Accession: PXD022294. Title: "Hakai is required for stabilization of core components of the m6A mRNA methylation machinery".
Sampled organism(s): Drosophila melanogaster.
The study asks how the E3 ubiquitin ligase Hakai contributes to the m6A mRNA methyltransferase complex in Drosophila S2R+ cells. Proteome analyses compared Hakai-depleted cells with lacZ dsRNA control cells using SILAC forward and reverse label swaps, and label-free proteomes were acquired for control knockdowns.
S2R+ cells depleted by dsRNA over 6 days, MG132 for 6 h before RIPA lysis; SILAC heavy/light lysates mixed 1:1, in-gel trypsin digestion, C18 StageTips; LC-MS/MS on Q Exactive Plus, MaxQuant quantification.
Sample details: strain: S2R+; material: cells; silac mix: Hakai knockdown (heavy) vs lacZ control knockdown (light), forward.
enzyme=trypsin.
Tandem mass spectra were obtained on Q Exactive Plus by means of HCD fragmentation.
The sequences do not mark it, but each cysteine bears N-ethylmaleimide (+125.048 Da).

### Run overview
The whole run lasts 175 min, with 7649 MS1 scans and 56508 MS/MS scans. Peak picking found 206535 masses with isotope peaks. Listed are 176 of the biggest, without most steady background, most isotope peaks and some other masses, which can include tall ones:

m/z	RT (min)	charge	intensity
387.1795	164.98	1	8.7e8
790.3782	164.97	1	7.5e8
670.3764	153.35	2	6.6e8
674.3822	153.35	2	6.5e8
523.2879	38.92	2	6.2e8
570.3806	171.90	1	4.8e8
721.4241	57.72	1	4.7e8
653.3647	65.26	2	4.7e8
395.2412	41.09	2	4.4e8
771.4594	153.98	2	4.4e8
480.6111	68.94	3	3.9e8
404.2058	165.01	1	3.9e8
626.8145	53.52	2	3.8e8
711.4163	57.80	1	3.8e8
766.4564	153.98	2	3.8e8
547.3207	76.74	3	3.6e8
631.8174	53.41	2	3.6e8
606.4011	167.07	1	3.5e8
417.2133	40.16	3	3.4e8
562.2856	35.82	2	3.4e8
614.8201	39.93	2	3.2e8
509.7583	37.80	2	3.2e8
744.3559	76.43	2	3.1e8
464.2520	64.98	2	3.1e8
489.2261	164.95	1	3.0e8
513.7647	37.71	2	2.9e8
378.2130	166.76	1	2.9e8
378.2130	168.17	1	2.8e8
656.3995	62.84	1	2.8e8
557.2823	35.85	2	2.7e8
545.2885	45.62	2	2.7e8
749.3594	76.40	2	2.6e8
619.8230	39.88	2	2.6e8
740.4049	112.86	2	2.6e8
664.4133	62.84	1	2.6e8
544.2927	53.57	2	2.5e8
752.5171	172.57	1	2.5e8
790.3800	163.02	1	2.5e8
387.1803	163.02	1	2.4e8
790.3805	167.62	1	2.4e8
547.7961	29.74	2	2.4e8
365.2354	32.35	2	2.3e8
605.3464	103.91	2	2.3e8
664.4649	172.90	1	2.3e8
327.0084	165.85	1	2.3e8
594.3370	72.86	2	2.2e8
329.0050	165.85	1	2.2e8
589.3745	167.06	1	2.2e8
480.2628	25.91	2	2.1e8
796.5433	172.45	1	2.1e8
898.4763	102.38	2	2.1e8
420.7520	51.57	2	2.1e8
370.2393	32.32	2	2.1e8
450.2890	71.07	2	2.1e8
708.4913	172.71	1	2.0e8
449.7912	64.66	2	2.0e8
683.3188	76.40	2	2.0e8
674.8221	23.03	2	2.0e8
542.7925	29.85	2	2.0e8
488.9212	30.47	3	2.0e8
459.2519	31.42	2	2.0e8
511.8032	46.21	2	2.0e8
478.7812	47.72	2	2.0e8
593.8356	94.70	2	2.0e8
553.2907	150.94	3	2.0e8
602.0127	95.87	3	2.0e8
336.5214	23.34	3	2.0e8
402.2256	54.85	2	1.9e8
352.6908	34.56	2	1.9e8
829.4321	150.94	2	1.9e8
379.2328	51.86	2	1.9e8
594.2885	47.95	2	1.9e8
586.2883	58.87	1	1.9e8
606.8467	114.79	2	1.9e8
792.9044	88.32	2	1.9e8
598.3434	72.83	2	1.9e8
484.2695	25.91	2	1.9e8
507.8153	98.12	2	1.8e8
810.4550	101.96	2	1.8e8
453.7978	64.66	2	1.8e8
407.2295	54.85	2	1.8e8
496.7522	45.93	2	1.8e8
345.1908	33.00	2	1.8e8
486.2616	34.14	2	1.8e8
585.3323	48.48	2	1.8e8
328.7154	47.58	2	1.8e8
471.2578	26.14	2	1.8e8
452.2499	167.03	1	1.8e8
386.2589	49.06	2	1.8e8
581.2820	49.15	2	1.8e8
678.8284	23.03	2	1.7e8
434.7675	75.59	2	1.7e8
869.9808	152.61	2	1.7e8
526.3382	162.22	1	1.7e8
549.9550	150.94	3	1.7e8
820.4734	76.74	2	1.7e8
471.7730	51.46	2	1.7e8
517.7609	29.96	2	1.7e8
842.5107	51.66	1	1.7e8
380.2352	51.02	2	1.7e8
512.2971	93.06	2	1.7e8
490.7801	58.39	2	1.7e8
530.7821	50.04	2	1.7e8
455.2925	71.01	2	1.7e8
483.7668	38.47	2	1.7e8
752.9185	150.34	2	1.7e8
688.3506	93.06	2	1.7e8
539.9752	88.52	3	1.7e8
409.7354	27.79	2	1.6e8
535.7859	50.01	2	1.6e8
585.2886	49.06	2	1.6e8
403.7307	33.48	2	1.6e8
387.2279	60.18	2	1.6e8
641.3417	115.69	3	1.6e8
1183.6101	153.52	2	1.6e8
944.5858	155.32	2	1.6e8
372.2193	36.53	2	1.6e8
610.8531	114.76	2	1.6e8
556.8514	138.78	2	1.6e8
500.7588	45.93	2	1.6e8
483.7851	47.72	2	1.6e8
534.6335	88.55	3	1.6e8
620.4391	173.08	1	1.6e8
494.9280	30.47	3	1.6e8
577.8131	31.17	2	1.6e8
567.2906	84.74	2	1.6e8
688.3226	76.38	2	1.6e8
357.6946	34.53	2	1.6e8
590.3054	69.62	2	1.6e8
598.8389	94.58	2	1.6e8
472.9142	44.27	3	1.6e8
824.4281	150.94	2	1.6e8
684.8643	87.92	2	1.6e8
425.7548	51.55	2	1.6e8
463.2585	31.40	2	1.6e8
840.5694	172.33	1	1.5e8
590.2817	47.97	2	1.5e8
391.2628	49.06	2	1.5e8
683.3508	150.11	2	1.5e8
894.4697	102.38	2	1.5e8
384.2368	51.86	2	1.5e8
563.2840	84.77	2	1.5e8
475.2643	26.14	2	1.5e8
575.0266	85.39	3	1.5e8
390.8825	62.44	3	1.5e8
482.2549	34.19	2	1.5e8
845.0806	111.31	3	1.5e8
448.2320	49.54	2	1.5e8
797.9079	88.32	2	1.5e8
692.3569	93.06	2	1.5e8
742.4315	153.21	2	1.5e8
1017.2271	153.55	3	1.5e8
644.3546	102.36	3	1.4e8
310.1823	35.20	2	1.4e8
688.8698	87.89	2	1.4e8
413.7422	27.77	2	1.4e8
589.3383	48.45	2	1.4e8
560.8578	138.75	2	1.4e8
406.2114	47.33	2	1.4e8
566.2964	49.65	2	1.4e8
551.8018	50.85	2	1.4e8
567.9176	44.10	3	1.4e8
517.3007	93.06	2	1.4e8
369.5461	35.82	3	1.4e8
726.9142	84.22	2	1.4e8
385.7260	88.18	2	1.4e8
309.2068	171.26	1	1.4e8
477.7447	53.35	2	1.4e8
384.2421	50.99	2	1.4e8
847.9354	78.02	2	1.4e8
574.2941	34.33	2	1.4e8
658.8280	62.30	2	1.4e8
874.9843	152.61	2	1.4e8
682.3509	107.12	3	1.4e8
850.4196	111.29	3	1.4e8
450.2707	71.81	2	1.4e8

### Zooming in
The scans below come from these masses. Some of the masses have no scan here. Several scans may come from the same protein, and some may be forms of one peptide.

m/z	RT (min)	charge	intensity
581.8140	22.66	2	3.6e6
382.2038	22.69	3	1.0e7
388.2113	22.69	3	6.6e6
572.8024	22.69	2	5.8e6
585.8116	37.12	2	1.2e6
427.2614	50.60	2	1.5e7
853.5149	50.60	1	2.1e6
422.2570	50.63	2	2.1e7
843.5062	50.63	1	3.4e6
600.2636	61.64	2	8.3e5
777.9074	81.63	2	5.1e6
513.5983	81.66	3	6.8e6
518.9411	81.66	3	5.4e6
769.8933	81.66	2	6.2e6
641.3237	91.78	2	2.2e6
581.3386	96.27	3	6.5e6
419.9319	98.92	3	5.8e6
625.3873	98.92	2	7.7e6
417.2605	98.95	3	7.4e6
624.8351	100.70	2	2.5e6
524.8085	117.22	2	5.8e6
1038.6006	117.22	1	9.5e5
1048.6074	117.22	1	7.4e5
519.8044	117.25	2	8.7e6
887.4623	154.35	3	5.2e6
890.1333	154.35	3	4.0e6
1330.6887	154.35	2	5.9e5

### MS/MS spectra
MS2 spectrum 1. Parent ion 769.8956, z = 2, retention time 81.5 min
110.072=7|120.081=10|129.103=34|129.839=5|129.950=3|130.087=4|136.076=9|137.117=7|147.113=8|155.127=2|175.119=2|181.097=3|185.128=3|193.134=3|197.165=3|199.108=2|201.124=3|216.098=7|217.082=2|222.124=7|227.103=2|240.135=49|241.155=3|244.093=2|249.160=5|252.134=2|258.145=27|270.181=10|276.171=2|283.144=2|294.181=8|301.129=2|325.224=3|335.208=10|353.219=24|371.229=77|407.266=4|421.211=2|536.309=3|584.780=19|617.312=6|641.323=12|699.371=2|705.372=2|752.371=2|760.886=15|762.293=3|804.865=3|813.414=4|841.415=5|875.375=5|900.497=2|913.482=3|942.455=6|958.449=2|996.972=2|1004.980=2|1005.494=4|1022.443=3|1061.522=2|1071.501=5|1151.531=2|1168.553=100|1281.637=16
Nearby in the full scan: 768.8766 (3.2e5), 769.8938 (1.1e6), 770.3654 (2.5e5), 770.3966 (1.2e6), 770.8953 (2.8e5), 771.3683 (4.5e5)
Rank 1: EKLPEENYELFK
Match confidence: 99%
Protein: Rho GTPase-activating protein 68F (RhoGAP68F, Q9VTU3)
Annotated peaks: 120.08: imm F | 129.10: y1-18 | 130.09: y1-17 | 136.08: imm Y | 147.11: y1 | 199.11: PE-28 internal | 216.10: EN-28 internal | 227.10: PE internal | 240.14: b2-18 | 244.09: EN internal | 258.15: b2 | 276.17: y2-18 | 294.18: y2 | 353.22: b3-18 | 371.23: b3 | 407.27: y3 | 536.31: y4 | 584.78: y9(2+) | 641.32: y10(2+) | 699.37: y5 | 705.37: y11(2+) | 760.89: p-18(2+) | 762.29: PEENYE internal | 813.41: y6 | 942.46: y7 | 1071.50: y8 | 1151.53: y9-17 | 1168.55: y9 | 1281.64: y10

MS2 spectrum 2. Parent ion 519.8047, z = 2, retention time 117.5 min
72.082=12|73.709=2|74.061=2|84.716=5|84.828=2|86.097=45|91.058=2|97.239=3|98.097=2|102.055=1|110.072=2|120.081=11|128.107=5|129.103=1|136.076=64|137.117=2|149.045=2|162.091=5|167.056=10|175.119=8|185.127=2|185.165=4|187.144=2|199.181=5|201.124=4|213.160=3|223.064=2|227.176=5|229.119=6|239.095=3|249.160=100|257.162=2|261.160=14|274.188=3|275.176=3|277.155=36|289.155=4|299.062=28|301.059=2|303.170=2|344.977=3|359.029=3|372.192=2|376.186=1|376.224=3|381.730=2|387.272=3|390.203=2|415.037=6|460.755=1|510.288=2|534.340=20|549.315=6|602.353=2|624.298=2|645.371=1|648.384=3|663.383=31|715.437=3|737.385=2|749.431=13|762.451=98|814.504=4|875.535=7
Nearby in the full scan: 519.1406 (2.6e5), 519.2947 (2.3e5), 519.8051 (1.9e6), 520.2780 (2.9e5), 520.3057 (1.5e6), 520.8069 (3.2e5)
Rank 1: YIVEFLVR
Match confidence: 99%
Protein: Rho GTPase-activating protein 68F (RhoGAP68F, Q9VTU3)
Annotated peaks: 72.08: imm V | 86.10: imm L/I | 102.06: imm E | 120.08: imm F | 136.08: imm Y | 175.12: y1 | 185.17: IV-28 internal | 201.12: VE-28 internal | 213.16: IV internal | 229.12: VE internal | 249.16: a2 | 257.16: y2-17 | 261.16: FL internal | 274.19: y2 | 277.16: b2 | 372.19: EFL-18 internal | 376.19: VEF internal | 376.22: b3 | 381.73: y6(2+) | 387.27: y3 | 390.20: EFL internal | 534.34: y4 | 645.37: y5-18 | 663.38: y5 | 762.45: y6 | 875.54: y7

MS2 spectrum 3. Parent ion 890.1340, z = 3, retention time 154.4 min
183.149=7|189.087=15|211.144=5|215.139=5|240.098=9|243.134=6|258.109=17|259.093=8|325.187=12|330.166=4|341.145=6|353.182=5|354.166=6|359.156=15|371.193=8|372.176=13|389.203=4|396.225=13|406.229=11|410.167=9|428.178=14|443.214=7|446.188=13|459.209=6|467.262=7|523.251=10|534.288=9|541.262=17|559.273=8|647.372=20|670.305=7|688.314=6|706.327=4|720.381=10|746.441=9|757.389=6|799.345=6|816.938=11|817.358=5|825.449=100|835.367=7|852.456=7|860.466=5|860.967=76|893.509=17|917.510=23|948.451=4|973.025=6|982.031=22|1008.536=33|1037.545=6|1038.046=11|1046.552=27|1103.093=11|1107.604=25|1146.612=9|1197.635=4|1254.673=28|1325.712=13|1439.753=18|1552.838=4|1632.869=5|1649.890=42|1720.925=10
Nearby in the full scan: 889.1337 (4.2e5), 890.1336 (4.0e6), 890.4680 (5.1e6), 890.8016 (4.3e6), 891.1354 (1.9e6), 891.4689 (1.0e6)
Rank 1: STSTSLEEIAPINAFVDFVLQNHK[+8.0142]
Match confidence: 99%
Protein: Rho GTPase-activating protein 68F (RhoGAP68F, Q9VTU3)
Annotated peaks: 183.15: PI-28 internal | 189.09: b2 | 211.14: PI internal | 215.14: LE-28 internal | 243.13: LE internal | 258.11: b3-18 | 259.09: EE internal | 325.19: PIN internal | 330.17: SLE internal | 354.17: LEE-18 internal | 359.16: b4-18 | 372.18: LEE internal | 389.20: y3-17 | 396.23: APIN internal | 406.23: y3 | 443.21: EEIA internal | 446.19: b5-18 | 459.21: SLEE internal | 534.29: y4 | 559.27: b6-18 | 647.37: y5 | 688.31: b7-18 | 706.33: b7 | 720.38: y12(2+) | 746.44: y6 | 816.94: y14-17(2+) | 817.36: b8-18 | 825.45: y14(2+) | 835.37: b8 | 852.46: y15-17(2+) | 860.97: y15(2+) | 893.51: y7 | 917.51: y16(2+) | 948.45: b9 | 973.03: y17-18(2+) | 982.03: y17(2+) | 1008.54: y8 | 1037.55: y18-18(2+) | 1038.05: y18-17(2+) | 1046.55: y18(2+) | 1103.09: y19(2+) | 1107.60: y9 | 1146.61: y20(2+) | 1254.67: y10 | 1325.71: y11 | 1439.75: y12 | 1552.84: y13 | 1632.87: y14-17 | 1649.89: y14 | 1720.93: y15

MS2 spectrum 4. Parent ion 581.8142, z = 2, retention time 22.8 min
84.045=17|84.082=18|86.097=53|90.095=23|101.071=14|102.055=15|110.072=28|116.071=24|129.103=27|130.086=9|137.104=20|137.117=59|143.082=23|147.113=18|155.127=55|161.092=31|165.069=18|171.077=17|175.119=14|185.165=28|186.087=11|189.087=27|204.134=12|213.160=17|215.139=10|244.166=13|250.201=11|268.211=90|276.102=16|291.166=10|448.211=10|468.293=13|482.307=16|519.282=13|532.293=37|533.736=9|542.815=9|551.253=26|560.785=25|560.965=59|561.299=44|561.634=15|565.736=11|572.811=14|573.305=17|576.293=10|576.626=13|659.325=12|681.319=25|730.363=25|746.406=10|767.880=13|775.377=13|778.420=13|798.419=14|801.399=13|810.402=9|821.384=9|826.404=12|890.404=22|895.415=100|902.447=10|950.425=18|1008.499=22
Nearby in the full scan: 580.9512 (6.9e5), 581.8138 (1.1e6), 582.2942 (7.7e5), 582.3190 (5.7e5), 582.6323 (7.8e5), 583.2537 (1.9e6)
Rank 1: VNR[+10.0083]GEDVDLK[+8.0142]
Match confidence: 40%
Other possibilities: other, probability 60%
Protein: Rho GTPase-activating protein 68F (RhoGAP68F, Q9VTU3), if the peptide is right
Annotated peaks: 84.05: imm E-18 | 86.10: imm L/I | 102.06: imm E | 137.12: y1-18 | 155.13: y1 | 250.20: y2-18 | 268.21: y2 | 448.21: b8(2+) | 482.31: y4 | 572.81: p-18(2+) | 573.31: p-17(2+) | 681.32: b6 | 895.42: b8 | 1008.50: b9

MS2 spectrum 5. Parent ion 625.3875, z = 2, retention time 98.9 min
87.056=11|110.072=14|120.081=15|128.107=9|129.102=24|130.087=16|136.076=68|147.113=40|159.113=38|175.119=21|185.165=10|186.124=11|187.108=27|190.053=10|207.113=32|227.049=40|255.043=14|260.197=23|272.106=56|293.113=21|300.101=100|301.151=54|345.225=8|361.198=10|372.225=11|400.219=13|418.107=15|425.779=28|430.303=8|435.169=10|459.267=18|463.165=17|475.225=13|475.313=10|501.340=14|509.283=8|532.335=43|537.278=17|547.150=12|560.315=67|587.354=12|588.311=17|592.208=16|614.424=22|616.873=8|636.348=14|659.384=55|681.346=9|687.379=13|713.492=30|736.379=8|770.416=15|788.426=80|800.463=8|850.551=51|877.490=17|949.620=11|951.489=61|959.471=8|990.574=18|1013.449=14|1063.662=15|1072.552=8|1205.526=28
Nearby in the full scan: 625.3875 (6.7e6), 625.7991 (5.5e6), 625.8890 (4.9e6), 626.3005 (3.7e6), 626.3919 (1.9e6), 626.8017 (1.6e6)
Rank 1: SVNVHVIAGLLK
Match confidence: 99%
Protein: Rho GTPase-activating protein 68F (RhoGAP68F, Q9VTU3)
Annotated peaks: 87.06: imm N | 110.07: imm H | 129.10: y1-18 | 130.09: y1-17 | 147.11: y1 | 159.11: a2 | 187.11: b2 | 260.20: y2 | 301.15: b3 | 372.23: a4 | 400.22: b4 | 425.78: y8(2+) | 430.30: y4 | 475.31: y9(2+) | 501.34: y5 | 509.28: a5 | 532.34: y10(2+) | 537.28: b5 | 614.42: y6 | 616.87: p-17(2+) | 636.35: b6 | 713.49: y7 | 850.55: y8 | 877.49: b9 | 949.62: y9 | 990.57: b10 | 1063.66: y10

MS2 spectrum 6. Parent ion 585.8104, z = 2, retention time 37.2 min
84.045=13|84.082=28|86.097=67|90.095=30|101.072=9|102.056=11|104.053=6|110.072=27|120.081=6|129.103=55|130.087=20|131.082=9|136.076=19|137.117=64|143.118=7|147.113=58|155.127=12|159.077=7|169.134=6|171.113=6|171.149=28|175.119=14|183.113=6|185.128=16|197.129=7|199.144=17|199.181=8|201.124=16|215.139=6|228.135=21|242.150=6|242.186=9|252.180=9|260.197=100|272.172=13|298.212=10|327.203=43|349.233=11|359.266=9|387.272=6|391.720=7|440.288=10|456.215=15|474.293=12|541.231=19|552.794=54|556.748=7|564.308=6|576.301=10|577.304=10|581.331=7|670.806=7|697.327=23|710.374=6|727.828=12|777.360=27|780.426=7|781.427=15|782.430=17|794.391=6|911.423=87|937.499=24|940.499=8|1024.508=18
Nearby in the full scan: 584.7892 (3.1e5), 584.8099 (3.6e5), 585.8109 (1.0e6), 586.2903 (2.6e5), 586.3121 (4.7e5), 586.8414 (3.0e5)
Rank 1: [+26.0157]-VNRGEDVDLK
Match confidence: 30%
Other possibilities: other, probability 70%
Protein: Rho GTPase-activating protein 68F (RhoGAP68F, Q9VTU3), if the peptide is right
Annotated peaks: 84.05: imm E-18 | 84.08: imm K-17 | 86.10: imm L/I | 102.06: imm E | 129.10: y1-18 | 130.09: y1-17 | 147.11: y1 | 242.19: y2-18 | 260.20: y2 | 456.22: b8(2+) | 474.29: y4 | 697.33: b6 | 911.42: b8 | 1024.51: b9

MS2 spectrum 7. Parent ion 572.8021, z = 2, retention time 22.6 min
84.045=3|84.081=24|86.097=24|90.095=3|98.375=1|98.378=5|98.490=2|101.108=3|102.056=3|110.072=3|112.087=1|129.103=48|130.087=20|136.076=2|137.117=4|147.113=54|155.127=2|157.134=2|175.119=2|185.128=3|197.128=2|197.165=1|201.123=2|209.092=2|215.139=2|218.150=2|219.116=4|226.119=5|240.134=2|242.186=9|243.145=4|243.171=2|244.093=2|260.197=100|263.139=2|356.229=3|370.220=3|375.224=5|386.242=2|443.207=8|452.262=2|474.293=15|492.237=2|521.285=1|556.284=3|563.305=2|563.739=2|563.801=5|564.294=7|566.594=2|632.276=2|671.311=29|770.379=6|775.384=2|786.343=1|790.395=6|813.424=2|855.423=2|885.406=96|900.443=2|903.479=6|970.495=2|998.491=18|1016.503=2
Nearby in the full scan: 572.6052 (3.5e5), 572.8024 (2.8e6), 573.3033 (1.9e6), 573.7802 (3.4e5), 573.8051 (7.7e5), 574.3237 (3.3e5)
Rank 1: VNRGEDVDLK
Match confidence: 99%
Protein: Rho GTPase-activating protein 68F (RhoGAP68F, Q9VTU3)
Annotated peaks: 84.05: imm E-18 | 84.08: imm K-17 | 86.10: imm L/I | 101.11: imm K | 102.06: imm E | 112.09: imm R-17 | 129.10: y1-18 | 130.09: y1-17 | 147.11: y1 | 242.19: y2-18 | 243.17: y2-17 | 260.20: y2 | 370.22: b3 | 375.22: y3 | 443.21: b8(2+) | 474.29: y4 | 556.28: b5 | 563.80: p-18(2+) | 564.29: p-17(2+) | 671.31: b6 | 770.38: b7 | 775.38: y7 | 885.41: b8 | 970.50: a9 | 998.49: b9

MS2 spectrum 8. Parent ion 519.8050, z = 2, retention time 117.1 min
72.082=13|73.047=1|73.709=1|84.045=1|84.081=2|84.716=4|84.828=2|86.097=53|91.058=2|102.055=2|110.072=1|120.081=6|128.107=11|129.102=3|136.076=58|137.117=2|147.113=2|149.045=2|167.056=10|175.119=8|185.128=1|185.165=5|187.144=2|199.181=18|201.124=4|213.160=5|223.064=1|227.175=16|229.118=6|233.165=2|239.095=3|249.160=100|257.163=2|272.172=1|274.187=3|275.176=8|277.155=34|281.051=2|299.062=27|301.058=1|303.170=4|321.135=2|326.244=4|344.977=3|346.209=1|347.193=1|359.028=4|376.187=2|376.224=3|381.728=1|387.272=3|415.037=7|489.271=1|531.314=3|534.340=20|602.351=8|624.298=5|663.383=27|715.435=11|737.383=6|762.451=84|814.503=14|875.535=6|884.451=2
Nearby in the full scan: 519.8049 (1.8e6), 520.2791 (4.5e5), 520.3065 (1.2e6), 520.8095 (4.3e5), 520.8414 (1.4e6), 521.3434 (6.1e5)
The same precursor as scan 2 and at about the same time. The peaks in common include that scan's y1, y2, y3, y4, y5, y6, y6(2+) and y7.
Rank 1: YIVEFLVR
Match confidence: 99%
Protein: Rho GTPase-activating protein 68F (RhoGAP68F, Q9VTU3)
Annotated peaks: 72.08: imm V | 84.05: imm E-18 | 86.10: imm L/I | 102.06: imm E | 120.08: imm F | 136.08: imm Y | 175.12: y1 | 185.17: IV-28 internal | 201.12: VE-28 internal | 213.16: IV internal | 229.12: VE internal | 249.16: a2 | 257.16: y2-17 | 274.19: y2 | 277.16: b2 | 376.19: VEF internal | 376.22: b3 | 381.73: y6(2+) | 387.27: y3 | 489.27: IVEF internal | 534.34: y4 | 663.38: y5 | 762.45: y6 | 875.54: y7

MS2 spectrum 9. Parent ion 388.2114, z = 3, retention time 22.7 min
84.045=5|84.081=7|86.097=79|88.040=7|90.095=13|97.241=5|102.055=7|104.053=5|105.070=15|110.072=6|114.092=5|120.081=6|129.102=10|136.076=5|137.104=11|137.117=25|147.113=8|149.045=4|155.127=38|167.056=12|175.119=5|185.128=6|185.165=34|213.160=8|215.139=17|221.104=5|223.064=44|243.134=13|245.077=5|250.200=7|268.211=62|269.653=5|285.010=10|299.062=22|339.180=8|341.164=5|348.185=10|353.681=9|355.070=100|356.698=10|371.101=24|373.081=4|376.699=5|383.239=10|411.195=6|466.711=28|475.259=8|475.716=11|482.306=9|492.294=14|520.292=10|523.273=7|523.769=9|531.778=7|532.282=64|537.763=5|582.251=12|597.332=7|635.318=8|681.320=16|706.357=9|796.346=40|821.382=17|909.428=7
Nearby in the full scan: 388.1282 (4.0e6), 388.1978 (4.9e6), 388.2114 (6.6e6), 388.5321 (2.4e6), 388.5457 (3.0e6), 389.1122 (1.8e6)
Rank 1: VNR[+10.0083]GEDVDLK[+8.0142]
Match confidence: 99%
Protein: Rho GTPase-activating protein 68F (RhoGAP68F, Q9VTU3)
Annotated peaks: 84.05: imm E-18 | 86.10: imm L/I | 88.04: imm D | 102.06: imm E | 137.12: y1-18 | 155.13: y1 | 250.20: y2-18 | 268.21: y2 | 341.16: b6(2+) | 383.24: y3 | 475.26: y8(2+) | 482.31: y4 | 523.27: y9-18(2+) | 523.77: y9-17(2+) | 532.28: y9(2+) | 597.33: y5 | 681.32: b6

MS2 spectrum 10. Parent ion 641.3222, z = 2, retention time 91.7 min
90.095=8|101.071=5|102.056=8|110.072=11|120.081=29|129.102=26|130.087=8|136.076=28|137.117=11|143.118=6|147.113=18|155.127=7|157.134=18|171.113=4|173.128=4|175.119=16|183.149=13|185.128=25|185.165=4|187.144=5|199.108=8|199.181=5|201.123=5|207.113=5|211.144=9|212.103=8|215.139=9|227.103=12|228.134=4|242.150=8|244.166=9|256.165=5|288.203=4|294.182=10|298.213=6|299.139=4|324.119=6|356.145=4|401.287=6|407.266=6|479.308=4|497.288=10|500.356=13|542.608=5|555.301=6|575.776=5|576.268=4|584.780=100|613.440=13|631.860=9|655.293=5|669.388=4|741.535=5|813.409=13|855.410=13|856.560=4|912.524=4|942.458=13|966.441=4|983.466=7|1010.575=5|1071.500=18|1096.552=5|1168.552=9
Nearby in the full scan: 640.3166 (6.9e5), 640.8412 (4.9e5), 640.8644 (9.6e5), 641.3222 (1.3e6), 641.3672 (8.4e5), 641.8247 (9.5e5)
Compared with scan 1, the neutral mass is about 257.15 Da lighter. The peaks in common include scan 1's y1, y2, y3, y6, y7, y8, y9 and y9(2+).
Rank 1: LPEENYELFK
Match confidence: 99%
Protein: Rho GTPase-activating protein 68F (RhoGAP68F, Q9VTU3)
Annotated peaks: 102.06: imm E | 120.08: imm F | 129.10: y1-18 | 130.09: y1-17 | 136.08: imm Y | 147.11: y1 | 183.15: a2 | 199.11: PE-28 internal | 211.14: b2 | 227.10: PE internal | 294.18: y2 | 356.15: PEE internal | 407.27: y3 | 575.78: y9-18(2+) | 576.27: y9-17(2+) | 584.78: y9(2+) | 813.41: y6 | 942.46: y7 | 1071.50: y8 | 1168.55: y9

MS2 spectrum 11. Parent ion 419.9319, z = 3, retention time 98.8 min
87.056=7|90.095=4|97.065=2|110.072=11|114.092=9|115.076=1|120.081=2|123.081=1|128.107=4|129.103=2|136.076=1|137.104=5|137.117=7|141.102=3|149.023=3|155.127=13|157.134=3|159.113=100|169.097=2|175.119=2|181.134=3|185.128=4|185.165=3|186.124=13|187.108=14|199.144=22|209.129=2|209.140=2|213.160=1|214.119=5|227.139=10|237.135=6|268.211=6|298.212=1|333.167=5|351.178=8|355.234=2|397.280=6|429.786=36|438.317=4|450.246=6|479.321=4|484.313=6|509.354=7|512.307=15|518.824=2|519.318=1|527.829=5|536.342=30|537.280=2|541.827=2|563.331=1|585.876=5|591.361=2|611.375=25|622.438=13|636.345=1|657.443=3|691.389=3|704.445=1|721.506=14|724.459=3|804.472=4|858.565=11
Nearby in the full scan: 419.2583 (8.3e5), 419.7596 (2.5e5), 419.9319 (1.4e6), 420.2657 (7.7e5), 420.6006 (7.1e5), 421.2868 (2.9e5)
Compared with scan 5, this peptide measures about 8.01 Da heavier. The peaks in common include scan 5's b2, b5 and b6. Shifted by that mass: scan 5's y1 to 155.13, y2 to 268.21, y4 to 438.32, y5 to 509.35, y6 to 622.44.
Rank 1: SVNVHVIAGLLK[+8.0142]
Match confidence: 99%
Protein: Rho GTPase-activating protein 68F (RhoGAP68F, Q9VTU3)
Annotated peaks: 87.06: imm N | 110.07: imm H | 137.12: y1-18 | 155.13: y1 | 157.13: IA-28 internal | 159.11: a2 | 169.10: b2-18 | 185.13: IA internal | 185.17: VI-28 internal | 186.12: VN-28 internal | 187.11: b2 | 209.14: VH-28 internal | 213.16: VI internal | 214.12: VN internal | 237.14: VH internal | 268.21: y2 | 351.18: NVH internal | 355.23: IAGL internal | 429.79: y8(2+) | 438.32: y4 | 450.25: VNVH internal | 479.32: y9(2+) | 509.35: y5 | 527.83: y10-17(2+) | 536.34: y10(2+) | 537.28: b5 | 585.88: y11(2+) | 622.44: y6 | 636.35: b6 | 721.51: y7 | 858.57: y8

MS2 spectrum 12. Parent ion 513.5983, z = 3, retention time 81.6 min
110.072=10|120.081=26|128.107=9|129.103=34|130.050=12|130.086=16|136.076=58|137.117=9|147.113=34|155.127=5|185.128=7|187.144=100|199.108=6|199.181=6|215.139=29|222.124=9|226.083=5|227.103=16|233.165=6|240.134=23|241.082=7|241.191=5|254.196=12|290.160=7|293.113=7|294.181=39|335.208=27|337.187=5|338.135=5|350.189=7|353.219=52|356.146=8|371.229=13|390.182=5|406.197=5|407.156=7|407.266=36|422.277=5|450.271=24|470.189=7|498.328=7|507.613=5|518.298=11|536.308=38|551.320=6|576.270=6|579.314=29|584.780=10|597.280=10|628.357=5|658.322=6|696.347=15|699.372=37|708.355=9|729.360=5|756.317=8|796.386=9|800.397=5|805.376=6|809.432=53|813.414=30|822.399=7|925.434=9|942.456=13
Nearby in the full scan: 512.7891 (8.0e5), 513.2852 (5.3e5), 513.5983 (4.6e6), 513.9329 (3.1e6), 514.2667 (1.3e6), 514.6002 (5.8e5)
The same neutral mass as scan 1, in a different charge state and at about the same time. Recurring here: that scan's y1, y2, y3, y4, y5, y6, y7 and y9(2+).
Rank 1: EKLPEENYELFK
Match confidence: 99%
Protein: Rho GTPase-activating protein 68F (RhoGAP68F, Q9VTU3)
Annotated peaks: 120.08: imm F | 129.10: y1-18 | 130.09: y1-17 | 136.08: imm Y | 147.11: y1 | 199.11: PE-28 internal | 227.10: PE internal | 240.13: b2-18 | 290.16: b5-18(2+) | 293.11: YE internal | 294.18: y2 | 338.14: PEE-18 internal | 350.19: y5(2+) | 353.22: b3-18 | 356.15: PEE internal | 371.23: b3 | 406.20: YEL internal | 407.16: ENY internal | 407.27: y3 | 450.27: b4-18 | 470.19: PEEN internal | 518.30: y4-18 | 536.31: y4 | 576.27: y9-17(2+) | 579.31: b5-18 | 584.78: y9(2+) | 699.37: y5 | 708.36: b6-18 | 796.39: y6-17 | 813.41: y6 | 822.40: b7-18 | 925.43: y7-17 | 942.46: y7

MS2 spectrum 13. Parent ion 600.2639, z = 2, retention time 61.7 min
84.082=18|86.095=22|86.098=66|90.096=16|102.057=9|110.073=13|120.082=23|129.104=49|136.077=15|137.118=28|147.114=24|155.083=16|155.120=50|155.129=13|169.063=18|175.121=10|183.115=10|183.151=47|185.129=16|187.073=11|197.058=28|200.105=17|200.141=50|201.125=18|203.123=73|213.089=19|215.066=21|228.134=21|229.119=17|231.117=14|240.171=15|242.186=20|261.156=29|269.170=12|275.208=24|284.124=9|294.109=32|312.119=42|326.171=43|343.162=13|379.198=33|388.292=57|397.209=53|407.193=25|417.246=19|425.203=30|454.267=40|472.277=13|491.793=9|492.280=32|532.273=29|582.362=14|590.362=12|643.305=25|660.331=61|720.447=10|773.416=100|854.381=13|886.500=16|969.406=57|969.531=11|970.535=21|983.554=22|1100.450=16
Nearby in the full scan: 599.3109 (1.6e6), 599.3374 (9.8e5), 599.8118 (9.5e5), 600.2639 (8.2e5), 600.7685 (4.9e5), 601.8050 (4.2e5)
Rank 1: VMDCEDLNK[+8.0142]
Match confidence: 80%
Other possibilities: other, probability 20%
Protein: Rho GTPase-activating protein 68F (RhoGAP68F, Q9VTU3), if the peptide is right
Annotated peaks: 86.10: imm L/I | 102.06: imm E | 137.12: y1-18 | 155.13: y1 | 203.12: a2 | 231.12: b2 | 269.17: y2 | 854.38: y6 | 969.41: y7 | 1100.45: y8

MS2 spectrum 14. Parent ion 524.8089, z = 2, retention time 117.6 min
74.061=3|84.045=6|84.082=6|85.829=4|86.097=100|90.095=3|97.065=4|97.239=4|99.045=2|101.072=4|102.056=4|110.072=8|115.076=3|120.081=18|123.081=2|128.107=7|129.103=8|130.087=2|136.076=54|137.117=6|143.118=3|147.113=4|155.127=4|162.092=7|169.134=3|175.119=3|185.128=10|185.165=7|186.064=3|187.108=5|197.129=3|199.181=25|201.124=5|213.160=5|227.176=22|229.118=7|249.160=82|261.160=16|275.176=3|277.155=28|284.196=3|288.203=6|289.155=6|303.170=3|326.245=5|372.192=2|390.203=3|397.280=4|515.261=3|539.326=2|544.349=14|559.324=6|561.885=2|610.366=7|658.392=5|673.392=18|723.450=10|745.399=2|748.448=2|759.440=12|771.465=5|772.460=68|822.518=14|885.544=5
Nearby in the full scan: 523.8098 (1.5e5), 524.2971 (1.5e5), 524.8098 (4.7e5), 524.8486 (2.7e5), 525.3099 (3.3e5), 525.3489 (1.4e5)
Relative to scan 8, this peptide measures about 10.01 Da heavier. The peaks in common include scan 8's b2. Moved by the same mass: scan 8's y1 to 185.13, y2 to 284.20, y3 to 397.28, y4 to 544.35, y5 to 673.39.
Rank 1: YIVEFLVR[+10.0083]
Match confidence: 99%
Protein: Rho GTPase-activating protein 68F (RhoGAP68F, Q9VTU3)
Annotated peaks: 84.05: imm E-18 | 86.10: imm L/I | 102.06: imm E | 120.08: imm F | 136.08: imm Y | 185.13: y1 | 185.17: IV-28 internal | 201.12: VE-28 internal | 213.16: IV internal | 229.12: VE internal | 249.16: a2 | 261.16: FL internal | 277.16: b2 | 284.20: y2 | 372.19: EFL-18 internal | 390.20: EFL internal | 397.28: y3 | 544.35: y4 | 673.39: y5 | 772.46: y6 | 885.54: y7

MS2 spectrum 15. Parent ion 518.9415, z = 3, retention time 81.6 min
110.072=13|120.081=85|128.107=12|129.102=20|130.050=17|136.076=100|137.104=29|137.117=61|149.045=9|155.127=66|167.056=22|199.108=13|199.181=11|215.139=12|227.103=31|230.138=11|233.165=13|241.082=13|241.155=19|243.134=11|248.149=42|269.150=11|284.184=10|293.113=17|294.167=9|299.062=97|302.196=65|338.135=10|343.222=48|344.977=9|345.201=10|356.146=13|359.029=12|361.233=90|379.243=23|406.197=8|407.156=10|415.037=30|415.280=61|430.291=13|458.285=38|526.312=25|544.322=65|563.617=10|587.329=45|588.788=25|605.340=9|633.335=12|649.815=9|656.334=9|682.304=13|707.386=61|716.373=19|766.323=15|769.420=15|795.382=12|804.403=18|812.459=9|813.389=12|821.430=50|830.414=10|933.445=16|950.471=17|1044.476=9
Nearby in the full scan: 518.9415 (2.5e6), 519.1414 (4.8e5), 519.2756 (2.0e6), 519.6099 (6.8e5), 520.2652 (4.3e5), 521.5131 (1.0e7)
Rank 1: EK[+8.0142]LPEENYELFK[+8.0142]
Match confidence: 99%
Protein: Rho GTPase-activating protein 68F (RhoGAP68F, Q9VTU3)
Annotated peaks: 120.08: imm F | 136.08: imm Y | 137.12: y1-18 | 155.13: y1 | 199.11: PE-28 internal | 215.14: EL-28 internal | 227.10: PE internal | 230.14: b4-17(2+) | 243.13: EL internal | 248.15: b2-18 | 284.18: y2-18 | 293.11: YE internal | 294.17: b5-18(2+) | 302.20: y2 | 338.14: PEE-18 internal | 356.15: PEE internal | 361.23: b3-18 | 379.24: b3 | 406.20: YEL internal | 407.16: ENY internal | 415.28: y3 | 458.29: b4-18 | 526.31: y4-18 | 544.32: y4 | 587.33: b5-18 | 588.79: y9(2+) | 605.34: b5 | 707.39: y5 | 716.37: b6-18 | 804.40: y6-17 | 821.43: y6 | 830.41: b7-18 | 933.45: y7-17 | 950.47: y7

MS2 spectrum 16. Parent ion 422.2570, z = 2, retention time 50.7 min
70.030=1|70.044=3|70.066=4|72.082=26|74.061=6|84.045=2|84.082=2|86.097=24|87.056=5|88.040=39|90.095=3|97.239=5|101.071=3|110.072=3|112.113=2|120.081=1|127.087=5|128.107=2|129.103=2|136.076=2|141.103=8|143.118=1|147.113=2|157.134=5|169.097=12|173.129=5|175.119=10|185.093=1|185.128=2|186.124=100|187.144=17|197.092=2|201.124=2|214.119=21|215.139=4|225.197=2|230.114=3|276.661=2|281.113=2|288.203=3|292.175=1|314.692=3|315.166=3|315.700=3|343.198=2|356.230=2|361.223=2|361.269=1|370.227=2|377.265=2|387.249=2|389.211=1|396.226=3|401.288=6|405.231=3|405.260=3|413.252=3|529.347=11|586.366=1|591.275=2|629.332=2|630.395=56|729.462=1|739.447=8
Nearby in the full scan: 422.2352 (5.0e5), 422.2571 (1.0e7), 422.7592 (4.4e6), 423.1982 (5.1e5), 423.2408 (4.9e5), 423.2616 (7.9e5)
Rank 1: NVTQLIR
Match confidence: 99%
Protein: Rho GTPase-activating protein 68F (RhoGAP68F, Q9VTU3)
Annotated peaks: 72.08: imm V | 74.06: imm T | 84.05: imm Q-17 | 86.10: imm L/I | 87.06: a1 | 101.07: imm Q | 173.13: VT-28 internal | 175.12: y1 | 186.12: a2 | 197.09: b2-17 | 201.12: VT internal | 214.12: b2 | 230.11: TQ internal | 288.20: y2 | 315.17: b3 | 315.70: y5(2+) | 343.20: TQL internal | 356.23: y6-18(2+) | 401.29: y3 | 413.25: p-18(2+) | 529.35: y4 | 630.40: y5 | 729.46: y6

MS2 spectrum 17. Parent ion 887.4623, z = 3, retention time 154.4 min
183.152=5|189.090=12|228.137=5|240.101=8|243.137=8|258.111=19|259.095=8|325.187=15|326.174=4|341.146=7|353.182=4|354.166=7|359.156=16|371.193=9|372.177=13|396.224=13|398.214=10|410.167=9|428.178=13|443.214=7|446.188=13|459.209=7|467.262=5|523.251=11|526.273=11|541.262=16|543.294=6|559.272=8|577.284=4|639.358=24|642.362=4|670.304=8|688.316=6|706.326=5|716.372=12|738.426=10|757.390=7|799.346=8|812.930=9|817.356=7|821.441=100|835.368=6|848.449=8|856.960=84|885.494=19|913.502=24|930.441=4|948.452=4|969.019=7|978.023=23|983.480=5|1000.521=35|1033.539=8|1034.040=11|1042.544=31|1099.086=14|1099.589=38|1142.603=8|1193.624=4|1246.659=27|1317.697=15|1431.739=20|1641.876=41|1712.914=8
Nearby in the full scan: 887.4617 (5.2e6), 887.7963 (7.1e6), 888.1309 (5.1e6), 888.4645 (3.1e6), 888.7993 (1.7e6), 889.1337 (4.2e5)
Against scan 3, the neutral mass is about 8.02 Da lighter. The peaks in common include that scan's b2, b7, b8 and b9. Moved by the same mass: that scan's y3 to 398.21, y4 to 526.27, y5 to 639.36, y6 to 738.43, y7 to 885.49.
Rank 1: STSTSLEEIAPINAFVDFVLQNHK
Match confidence: 99%
Protein: Rho GTPase-activating protein 68F (RhoGAP68F, Q9VTU3)
Annotated peaks: 189.09: b2 | 258.11: b3-18 | 325.19: PIN internal | 354.17: LEE-18 internal | 359.16: b4-18 | 372.18: LEE internal | 396.22: APIN internal | 398.21: y3 | 443.21: EEIA internal | 446.19: b5-18 | 459.21: SLEE internal | 526.27: y4 | 543.29: PINAF internal | 559.27: b6-18 | 577.28: b6 | 639.36: y5 | 642.36: PINAFV internal | 688.32: b7-18 | 706.33: b7 | 716.37: y12(2+) | 738.43: y6 | 812.93: y14-17(2+) | 817.36: b8-18 | 821.44: y14(2+) | 835.37: b8 | 848.45: y15-17(2+) | 856.96: y15(2+) | 885.49: y7 | 913.50: y16(2+) | 930.44: b9-18 | 948.45: b9 | 969.02: y17-18(2+) | 978.02: y17(2+) | 1000.52: y8 | 1033.54: y18-18(2+) | 1034.04: y18-17(2+) | 1042.54: y18(2+) | 1099.09: y19(2+) | 1099.59: y9 | 1142.60: y20(2+) | 1246.66: y10 | 1317.70: y11 | 1431.74: y12 | 1641.88: y14 | 1712.91: y15

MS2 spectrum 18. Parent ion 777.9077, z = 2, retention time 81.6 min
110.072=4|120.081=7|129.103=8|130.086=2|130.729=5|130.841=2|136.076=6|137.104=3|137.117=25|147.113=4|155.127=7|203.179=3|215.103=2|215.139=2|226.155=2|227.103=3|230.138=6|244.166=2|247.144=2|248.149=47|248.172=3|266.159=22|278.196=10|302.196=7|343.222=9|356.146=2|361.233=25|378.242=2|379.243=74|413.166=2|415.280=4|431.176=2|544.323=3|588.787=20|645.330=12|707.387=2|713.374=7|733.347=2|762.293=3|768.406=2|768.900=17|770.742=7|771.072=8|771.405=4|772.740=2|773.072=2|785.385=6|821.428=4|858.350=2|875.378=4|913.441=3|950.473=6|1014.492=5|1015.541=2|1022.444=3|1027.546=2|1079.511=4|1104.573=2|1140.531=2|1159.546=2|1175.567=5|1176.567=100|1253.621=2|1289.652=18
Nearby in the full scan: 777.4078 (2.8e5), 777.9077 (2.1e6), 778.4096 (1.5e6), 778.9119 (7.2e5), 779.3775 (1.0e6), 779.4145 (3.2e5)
The same neutral mass as scan 15, in a different charge state and at about the same time. The peaks in common include that scan's y1, y2, y3, y4, y5, y6, y7 and y9(2+).
Rank 1: EK[+8.0142]LPEENYELFK[+8.0142]
Match confidence: 99%
Protein: Rho GTPase-activating protein 68F (RhoGAP68F, Q9VTU3)
Annotated peaks: 120.08: imm F | 136.08: imm Y | 137.12: y1-18 | 155.13: y1 | 227.10: PE internal | 248.15: b2-18 | 266.16: b2 | 302.20: y2 | 356.15: PEE internal | 361.23: b3-18 | 379.24: b3 | 415.28: y3 | 544.32: y4 | 588.79: y9(2+) | 645.33: y10(2+) | 707.39: y5 | 762.29: PEENYE internal | 768.90: p-18(2+) | 821.43: y6 | 950.47: y7 | 1079.51: y8 | 1140.53: b9 | 1159.55: y9-17 | 1176.57: y9 | 1253.62: b10 | 1289.65: y10

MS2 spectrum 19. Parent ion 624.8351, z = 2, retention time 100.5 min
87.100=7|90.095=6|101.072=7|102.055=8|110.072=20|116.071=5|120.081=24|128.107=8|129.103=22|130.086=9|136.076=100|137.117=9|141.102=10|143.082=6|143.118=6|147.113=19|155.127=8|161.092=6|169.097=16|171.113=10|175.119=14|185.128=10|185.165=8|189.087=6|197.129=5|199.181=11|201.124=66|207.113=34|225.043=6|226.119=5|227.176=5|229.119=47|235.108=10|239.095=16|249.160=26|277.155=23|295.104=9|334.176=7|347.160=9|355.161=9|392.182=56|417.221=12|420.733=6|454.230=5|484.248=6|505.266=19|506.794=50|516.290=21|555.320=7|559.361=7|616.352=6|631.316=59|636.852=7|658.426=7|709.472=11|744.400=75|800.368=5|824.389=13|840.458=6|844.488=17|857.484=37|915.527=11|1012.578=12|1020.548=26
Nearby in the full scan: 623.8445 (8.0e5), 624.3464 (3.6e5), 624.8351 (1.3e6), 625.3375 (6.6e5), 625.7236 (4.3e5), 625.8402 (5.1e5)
Rank 1: DIYLIDVNQR
Match confidence: 99%
Protein: Rho GTPase-activating protein 68F (RhoGAP68F, Q9VTU3)
Annotated peaks: 101.07: imm Q | 136.08: imm Y | 175.12: y1 | 199.18: LI-28 internal | 201.12: a2 | 227.18: LI internal | 229.12: b2 | 249.16: IY-28 internal | 277.16: IY internal | 392.18: b3 | 417.22: y3 | 420.73: y7-17(2+) | 505.27: b4 | 516.29: y4 | 631.32: y5 | 744.40: y6 | 840.46: y7-17 | 857.48: y7 | 1020.55: y8

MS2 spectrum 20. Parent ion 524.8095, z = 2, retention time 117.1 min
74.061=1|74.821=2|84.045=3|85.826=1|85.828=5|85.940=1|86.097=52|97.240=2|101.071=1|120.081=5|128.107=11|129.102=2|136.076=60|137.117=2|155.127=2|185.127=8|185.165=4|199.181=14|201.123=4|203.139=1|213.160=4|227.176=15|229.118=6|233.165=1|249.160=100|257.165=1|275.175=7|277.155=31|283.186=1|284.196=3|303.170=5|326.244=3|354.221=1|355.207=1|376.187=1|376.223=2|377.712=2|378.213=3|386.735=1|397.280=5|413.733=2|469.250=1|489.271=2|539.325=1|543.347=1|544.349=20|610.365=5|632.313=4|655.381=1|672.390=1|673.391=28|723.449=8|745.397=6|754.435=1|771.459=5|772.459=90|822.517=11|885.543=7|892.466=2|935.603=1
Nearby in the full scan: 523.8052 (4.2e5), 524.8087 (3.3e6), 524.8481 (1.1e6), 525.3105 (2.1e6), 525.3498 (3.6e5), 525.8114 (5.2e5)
The same precursor as scan 14 and at about the same time. The peaks in common include scan 14's b2, y1, y2, y3, y4, y5, y6 and y7.
Rank 1: YIVEFLVR[+10.0083]
Match confidence: 99%
Protein: Rho GTPase-activating protein 68F (RhoGAP68F, Q9VTU3)
Annotated peaks: 84.05: imm E-18 | 86.10: imm L/I | 120.08: imm F | 136.08: imm Y | 185.13: y1 | 185.17: IV-28 internal | 201.12: VE-28 internal | 213.16: IV internal | 229.12: VE internal | 249.16: a2 | 277.16: b2 | 284.20: y2 | 376.19: VEF internal | 376.22: b3 | 386.74: y6(2+) | 397.28: y3 | 489.27: IVEF internal | 544.35: y4 | 655.38: y5-18 | 673.39: y5 | 772.46: y6 | 885.54: y7

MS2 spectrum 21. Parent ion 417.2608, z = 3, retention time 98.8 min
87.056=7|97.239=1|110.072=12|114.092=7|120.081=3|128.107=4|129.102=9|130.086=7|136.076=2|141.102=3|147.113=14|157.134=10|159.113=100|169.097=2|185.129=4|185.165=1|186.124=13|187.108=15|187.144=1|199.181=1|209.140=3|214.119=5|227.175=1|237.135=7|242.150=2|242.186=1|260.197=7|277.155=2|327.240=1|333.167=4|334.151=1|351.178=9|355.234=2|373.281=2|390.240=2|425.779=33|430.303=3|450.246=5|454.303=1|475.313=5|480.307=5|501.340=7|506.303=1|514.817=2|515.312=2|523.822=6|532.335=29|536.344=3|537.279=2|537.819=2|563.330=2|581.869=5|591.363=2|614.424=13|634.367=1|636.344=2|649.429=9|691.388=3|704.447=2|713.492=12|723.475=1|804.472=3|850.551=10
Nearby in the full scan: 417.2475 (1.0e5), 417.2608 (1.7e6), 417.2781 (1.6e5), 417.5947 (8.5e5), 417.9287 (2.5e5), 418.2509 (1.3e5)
Same neutral mass as scan 5, at another charge and at about the same time. The peaks in common include scan 5's y4, y5, y6, y7, y8, y8(2+), y9(2+) and y10(2+).
Rank 1: SVNVHVIAGLLK
Match confidence: 99%
Protein: Rho GTPase-activating protein 68F (RhoGAP68F, Q9VTU3)
Annotated peaks: 87.06: imm N | 110.07: imm H | 129.10: y1-18 | 130.09: y1-17 | 147.11: y1 | 157.13: IA-28 internal | 159.11: a2 | 169.10: b2-18 | 185.13: IA internal | 186.12: VN-28 internal | 187.11: b2 | 187.14: y3(2+) | 199.18: LL-28 internal | 209.14: VH-28 internal | 214.12: VN internal | 227.18: LL internal | 237.14: VH internal | 242.15: IAG internal | 242.19: y2-18 | 260.20: y2 | 351.18: NVH internal | 355.23: IAGL internal | 373.28: y3 | 425.78: y8(2+) | 430.30: y4 | 450.25: VNVH internal | 475.31: y9(2+) | 501.34: y5 | 523.82: y10-17(2+) | 532.34: y10(2+) | 537.28: b5 | 581.87: y11(2+) | 614.42: y6 | 636.34: b6 | 713.49: y7 | 850.55: y8

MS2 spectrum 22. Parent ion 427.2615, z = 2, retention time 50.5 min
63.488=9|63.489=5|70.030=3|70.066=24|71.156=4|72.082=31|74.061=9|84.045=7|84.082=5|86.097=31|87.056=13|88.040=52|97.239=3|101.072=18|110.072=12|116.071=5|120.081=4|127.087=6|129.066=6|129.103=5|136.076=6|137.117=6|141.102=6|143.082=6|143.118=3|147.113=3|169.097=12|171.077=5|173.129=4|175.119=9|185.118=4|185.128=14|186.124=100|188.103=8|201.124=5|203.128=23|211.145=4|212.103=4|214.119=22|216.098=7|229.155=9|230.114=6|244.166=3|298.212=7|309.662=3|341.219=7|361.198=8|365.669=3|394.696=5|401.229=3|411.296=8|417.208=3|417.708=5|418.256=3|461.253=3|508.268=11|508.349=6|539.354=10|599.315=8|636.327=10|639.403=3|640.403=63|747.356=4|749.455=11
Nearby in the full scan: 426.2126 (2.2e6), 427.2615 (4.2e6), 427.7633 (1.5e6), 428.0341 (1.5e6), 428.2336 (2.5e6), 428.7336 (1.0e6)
Against scan 16, this peptide measures about 10.01 Da heavier. Shared peaks include that scan's b2. Shifted by that mass: scan 16's y1 to 185.13, y2 to 298.21, y3 to 411.30, y4 to 539.35, y5 to 640.40.
Rank 1: NVTQLIR[+10.0083]
Match confidence: 99%
Protein: Rho GTPase-activating protein 68F (RhoGAP68F, Q9VTU3)
Annotated peaks: 72.08: imm V | 74.06: imm T | 84.05: imm Q-17 | 86.10: imm L/I | 87.06: a1 | 101.07: imm Q | 173.13: VT-28 internal | 185.13: y1 | 186.12: a2 | 201.12: VT internal | 212.10: TQ-18 internal | 214.12: b2 | 230.11: TQ internal | 298.21: y2 | 411.30: y3 | 418.26: p-18(2+) | 539.35: y4 | 640.40: y5

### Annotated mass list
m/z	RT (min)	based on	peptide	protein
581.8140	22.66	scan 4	VNR[+10.0083]GEDVDLK[+8.0142] (only a guess)	RhoGAP68F, if the peptide is right
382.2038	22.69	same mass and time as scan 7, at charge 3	VNRGEDVDLK	RhoGAP68F
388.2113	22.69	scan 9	VNR[+10.0083]GEDVDLK[+8.0142]	RhoGAP68F
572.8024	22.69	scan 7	VNRGEDVDLK	RhoGAP68F
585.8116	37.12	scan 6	[+26.0157]-VNRGEDVDLK (only a guess)	RhoGAP68F, if the peptide is right
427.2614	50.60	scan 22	NVTQLIR[+10.0083]	RhoGAP68F
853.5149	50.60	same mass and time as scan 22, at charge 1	NVTQLIR[+10.0083]	RhoGAP68F
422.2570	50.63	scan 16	NVTQLIR	RhoGAP68F
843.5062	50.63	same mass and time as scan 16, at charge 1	NVTQLIR	RhoGAP68F
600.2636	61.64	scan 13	VMDCEDLNK[+8.0142] (uncertain)	RhoGAP68F, if the peptide is right
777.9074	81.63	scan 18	EK[+8.0142]LPEENYELFK[+8.0142]	RhoGAP68F
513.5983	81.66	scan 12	EKLPEENYELFK	RhoGAP68F
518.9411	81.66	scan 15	EK[+8.0142]LPEENYELFK[+8.0142]	RhoGAP68F
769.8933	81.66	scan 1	EKLPEENYELFK	RhoGAP68F
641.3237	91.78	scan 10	LPEENYELFK	RhoGAP68F
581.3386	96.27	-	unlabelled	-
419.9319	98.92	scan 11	SVNVHVIAGLLK[+8.0142]	RhoGAP68F
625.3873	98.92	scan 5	SVNVHVIAGLLK	RhoGAP68F
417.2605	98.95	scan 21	SVNVHVIAGLLK	RhoGAP68F
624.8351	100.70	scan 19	DIYLIDVNQR	RhoGAP68F
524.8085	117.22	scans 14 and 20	YIVEFLVR[+10.0083]	RhoGAP68F
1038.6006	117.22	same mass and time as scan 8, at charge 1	YIVEFLVR	RhoGAP68F
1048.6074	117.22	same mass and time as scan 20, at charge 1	YIVEFLVR[+10.0083]	RhoGAP68F
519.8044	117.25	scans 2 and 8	YIVEFLVR	RhoGAP68F
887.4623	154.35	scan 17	STSTSLEEIAPINAFVDFVLQNHK	RhoGAP68F
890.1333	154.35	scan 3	STSTSLEEIAPINAFVDFVLQNHK[+8.0142]	RhoGAP68F
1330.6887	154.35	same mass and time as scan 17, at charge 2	STSTSLEEIAPINAFVDFVLQNHK	RhoGAP68F

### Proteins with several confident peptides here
- Scans 1, 2, 3, 5, 7, 8, 9, 10, 11, 12, 14, 15, 16, 17, 18, 19, 20, 21 and 22: 8 peptides of Rho GTPase-activating protein 68F (RhoGAP68F, Q9VTU3). These scans cover residues 330-351, 384-410 and 438-471 of its 476 residues. Scans 4, 6 and 13 may belong here too.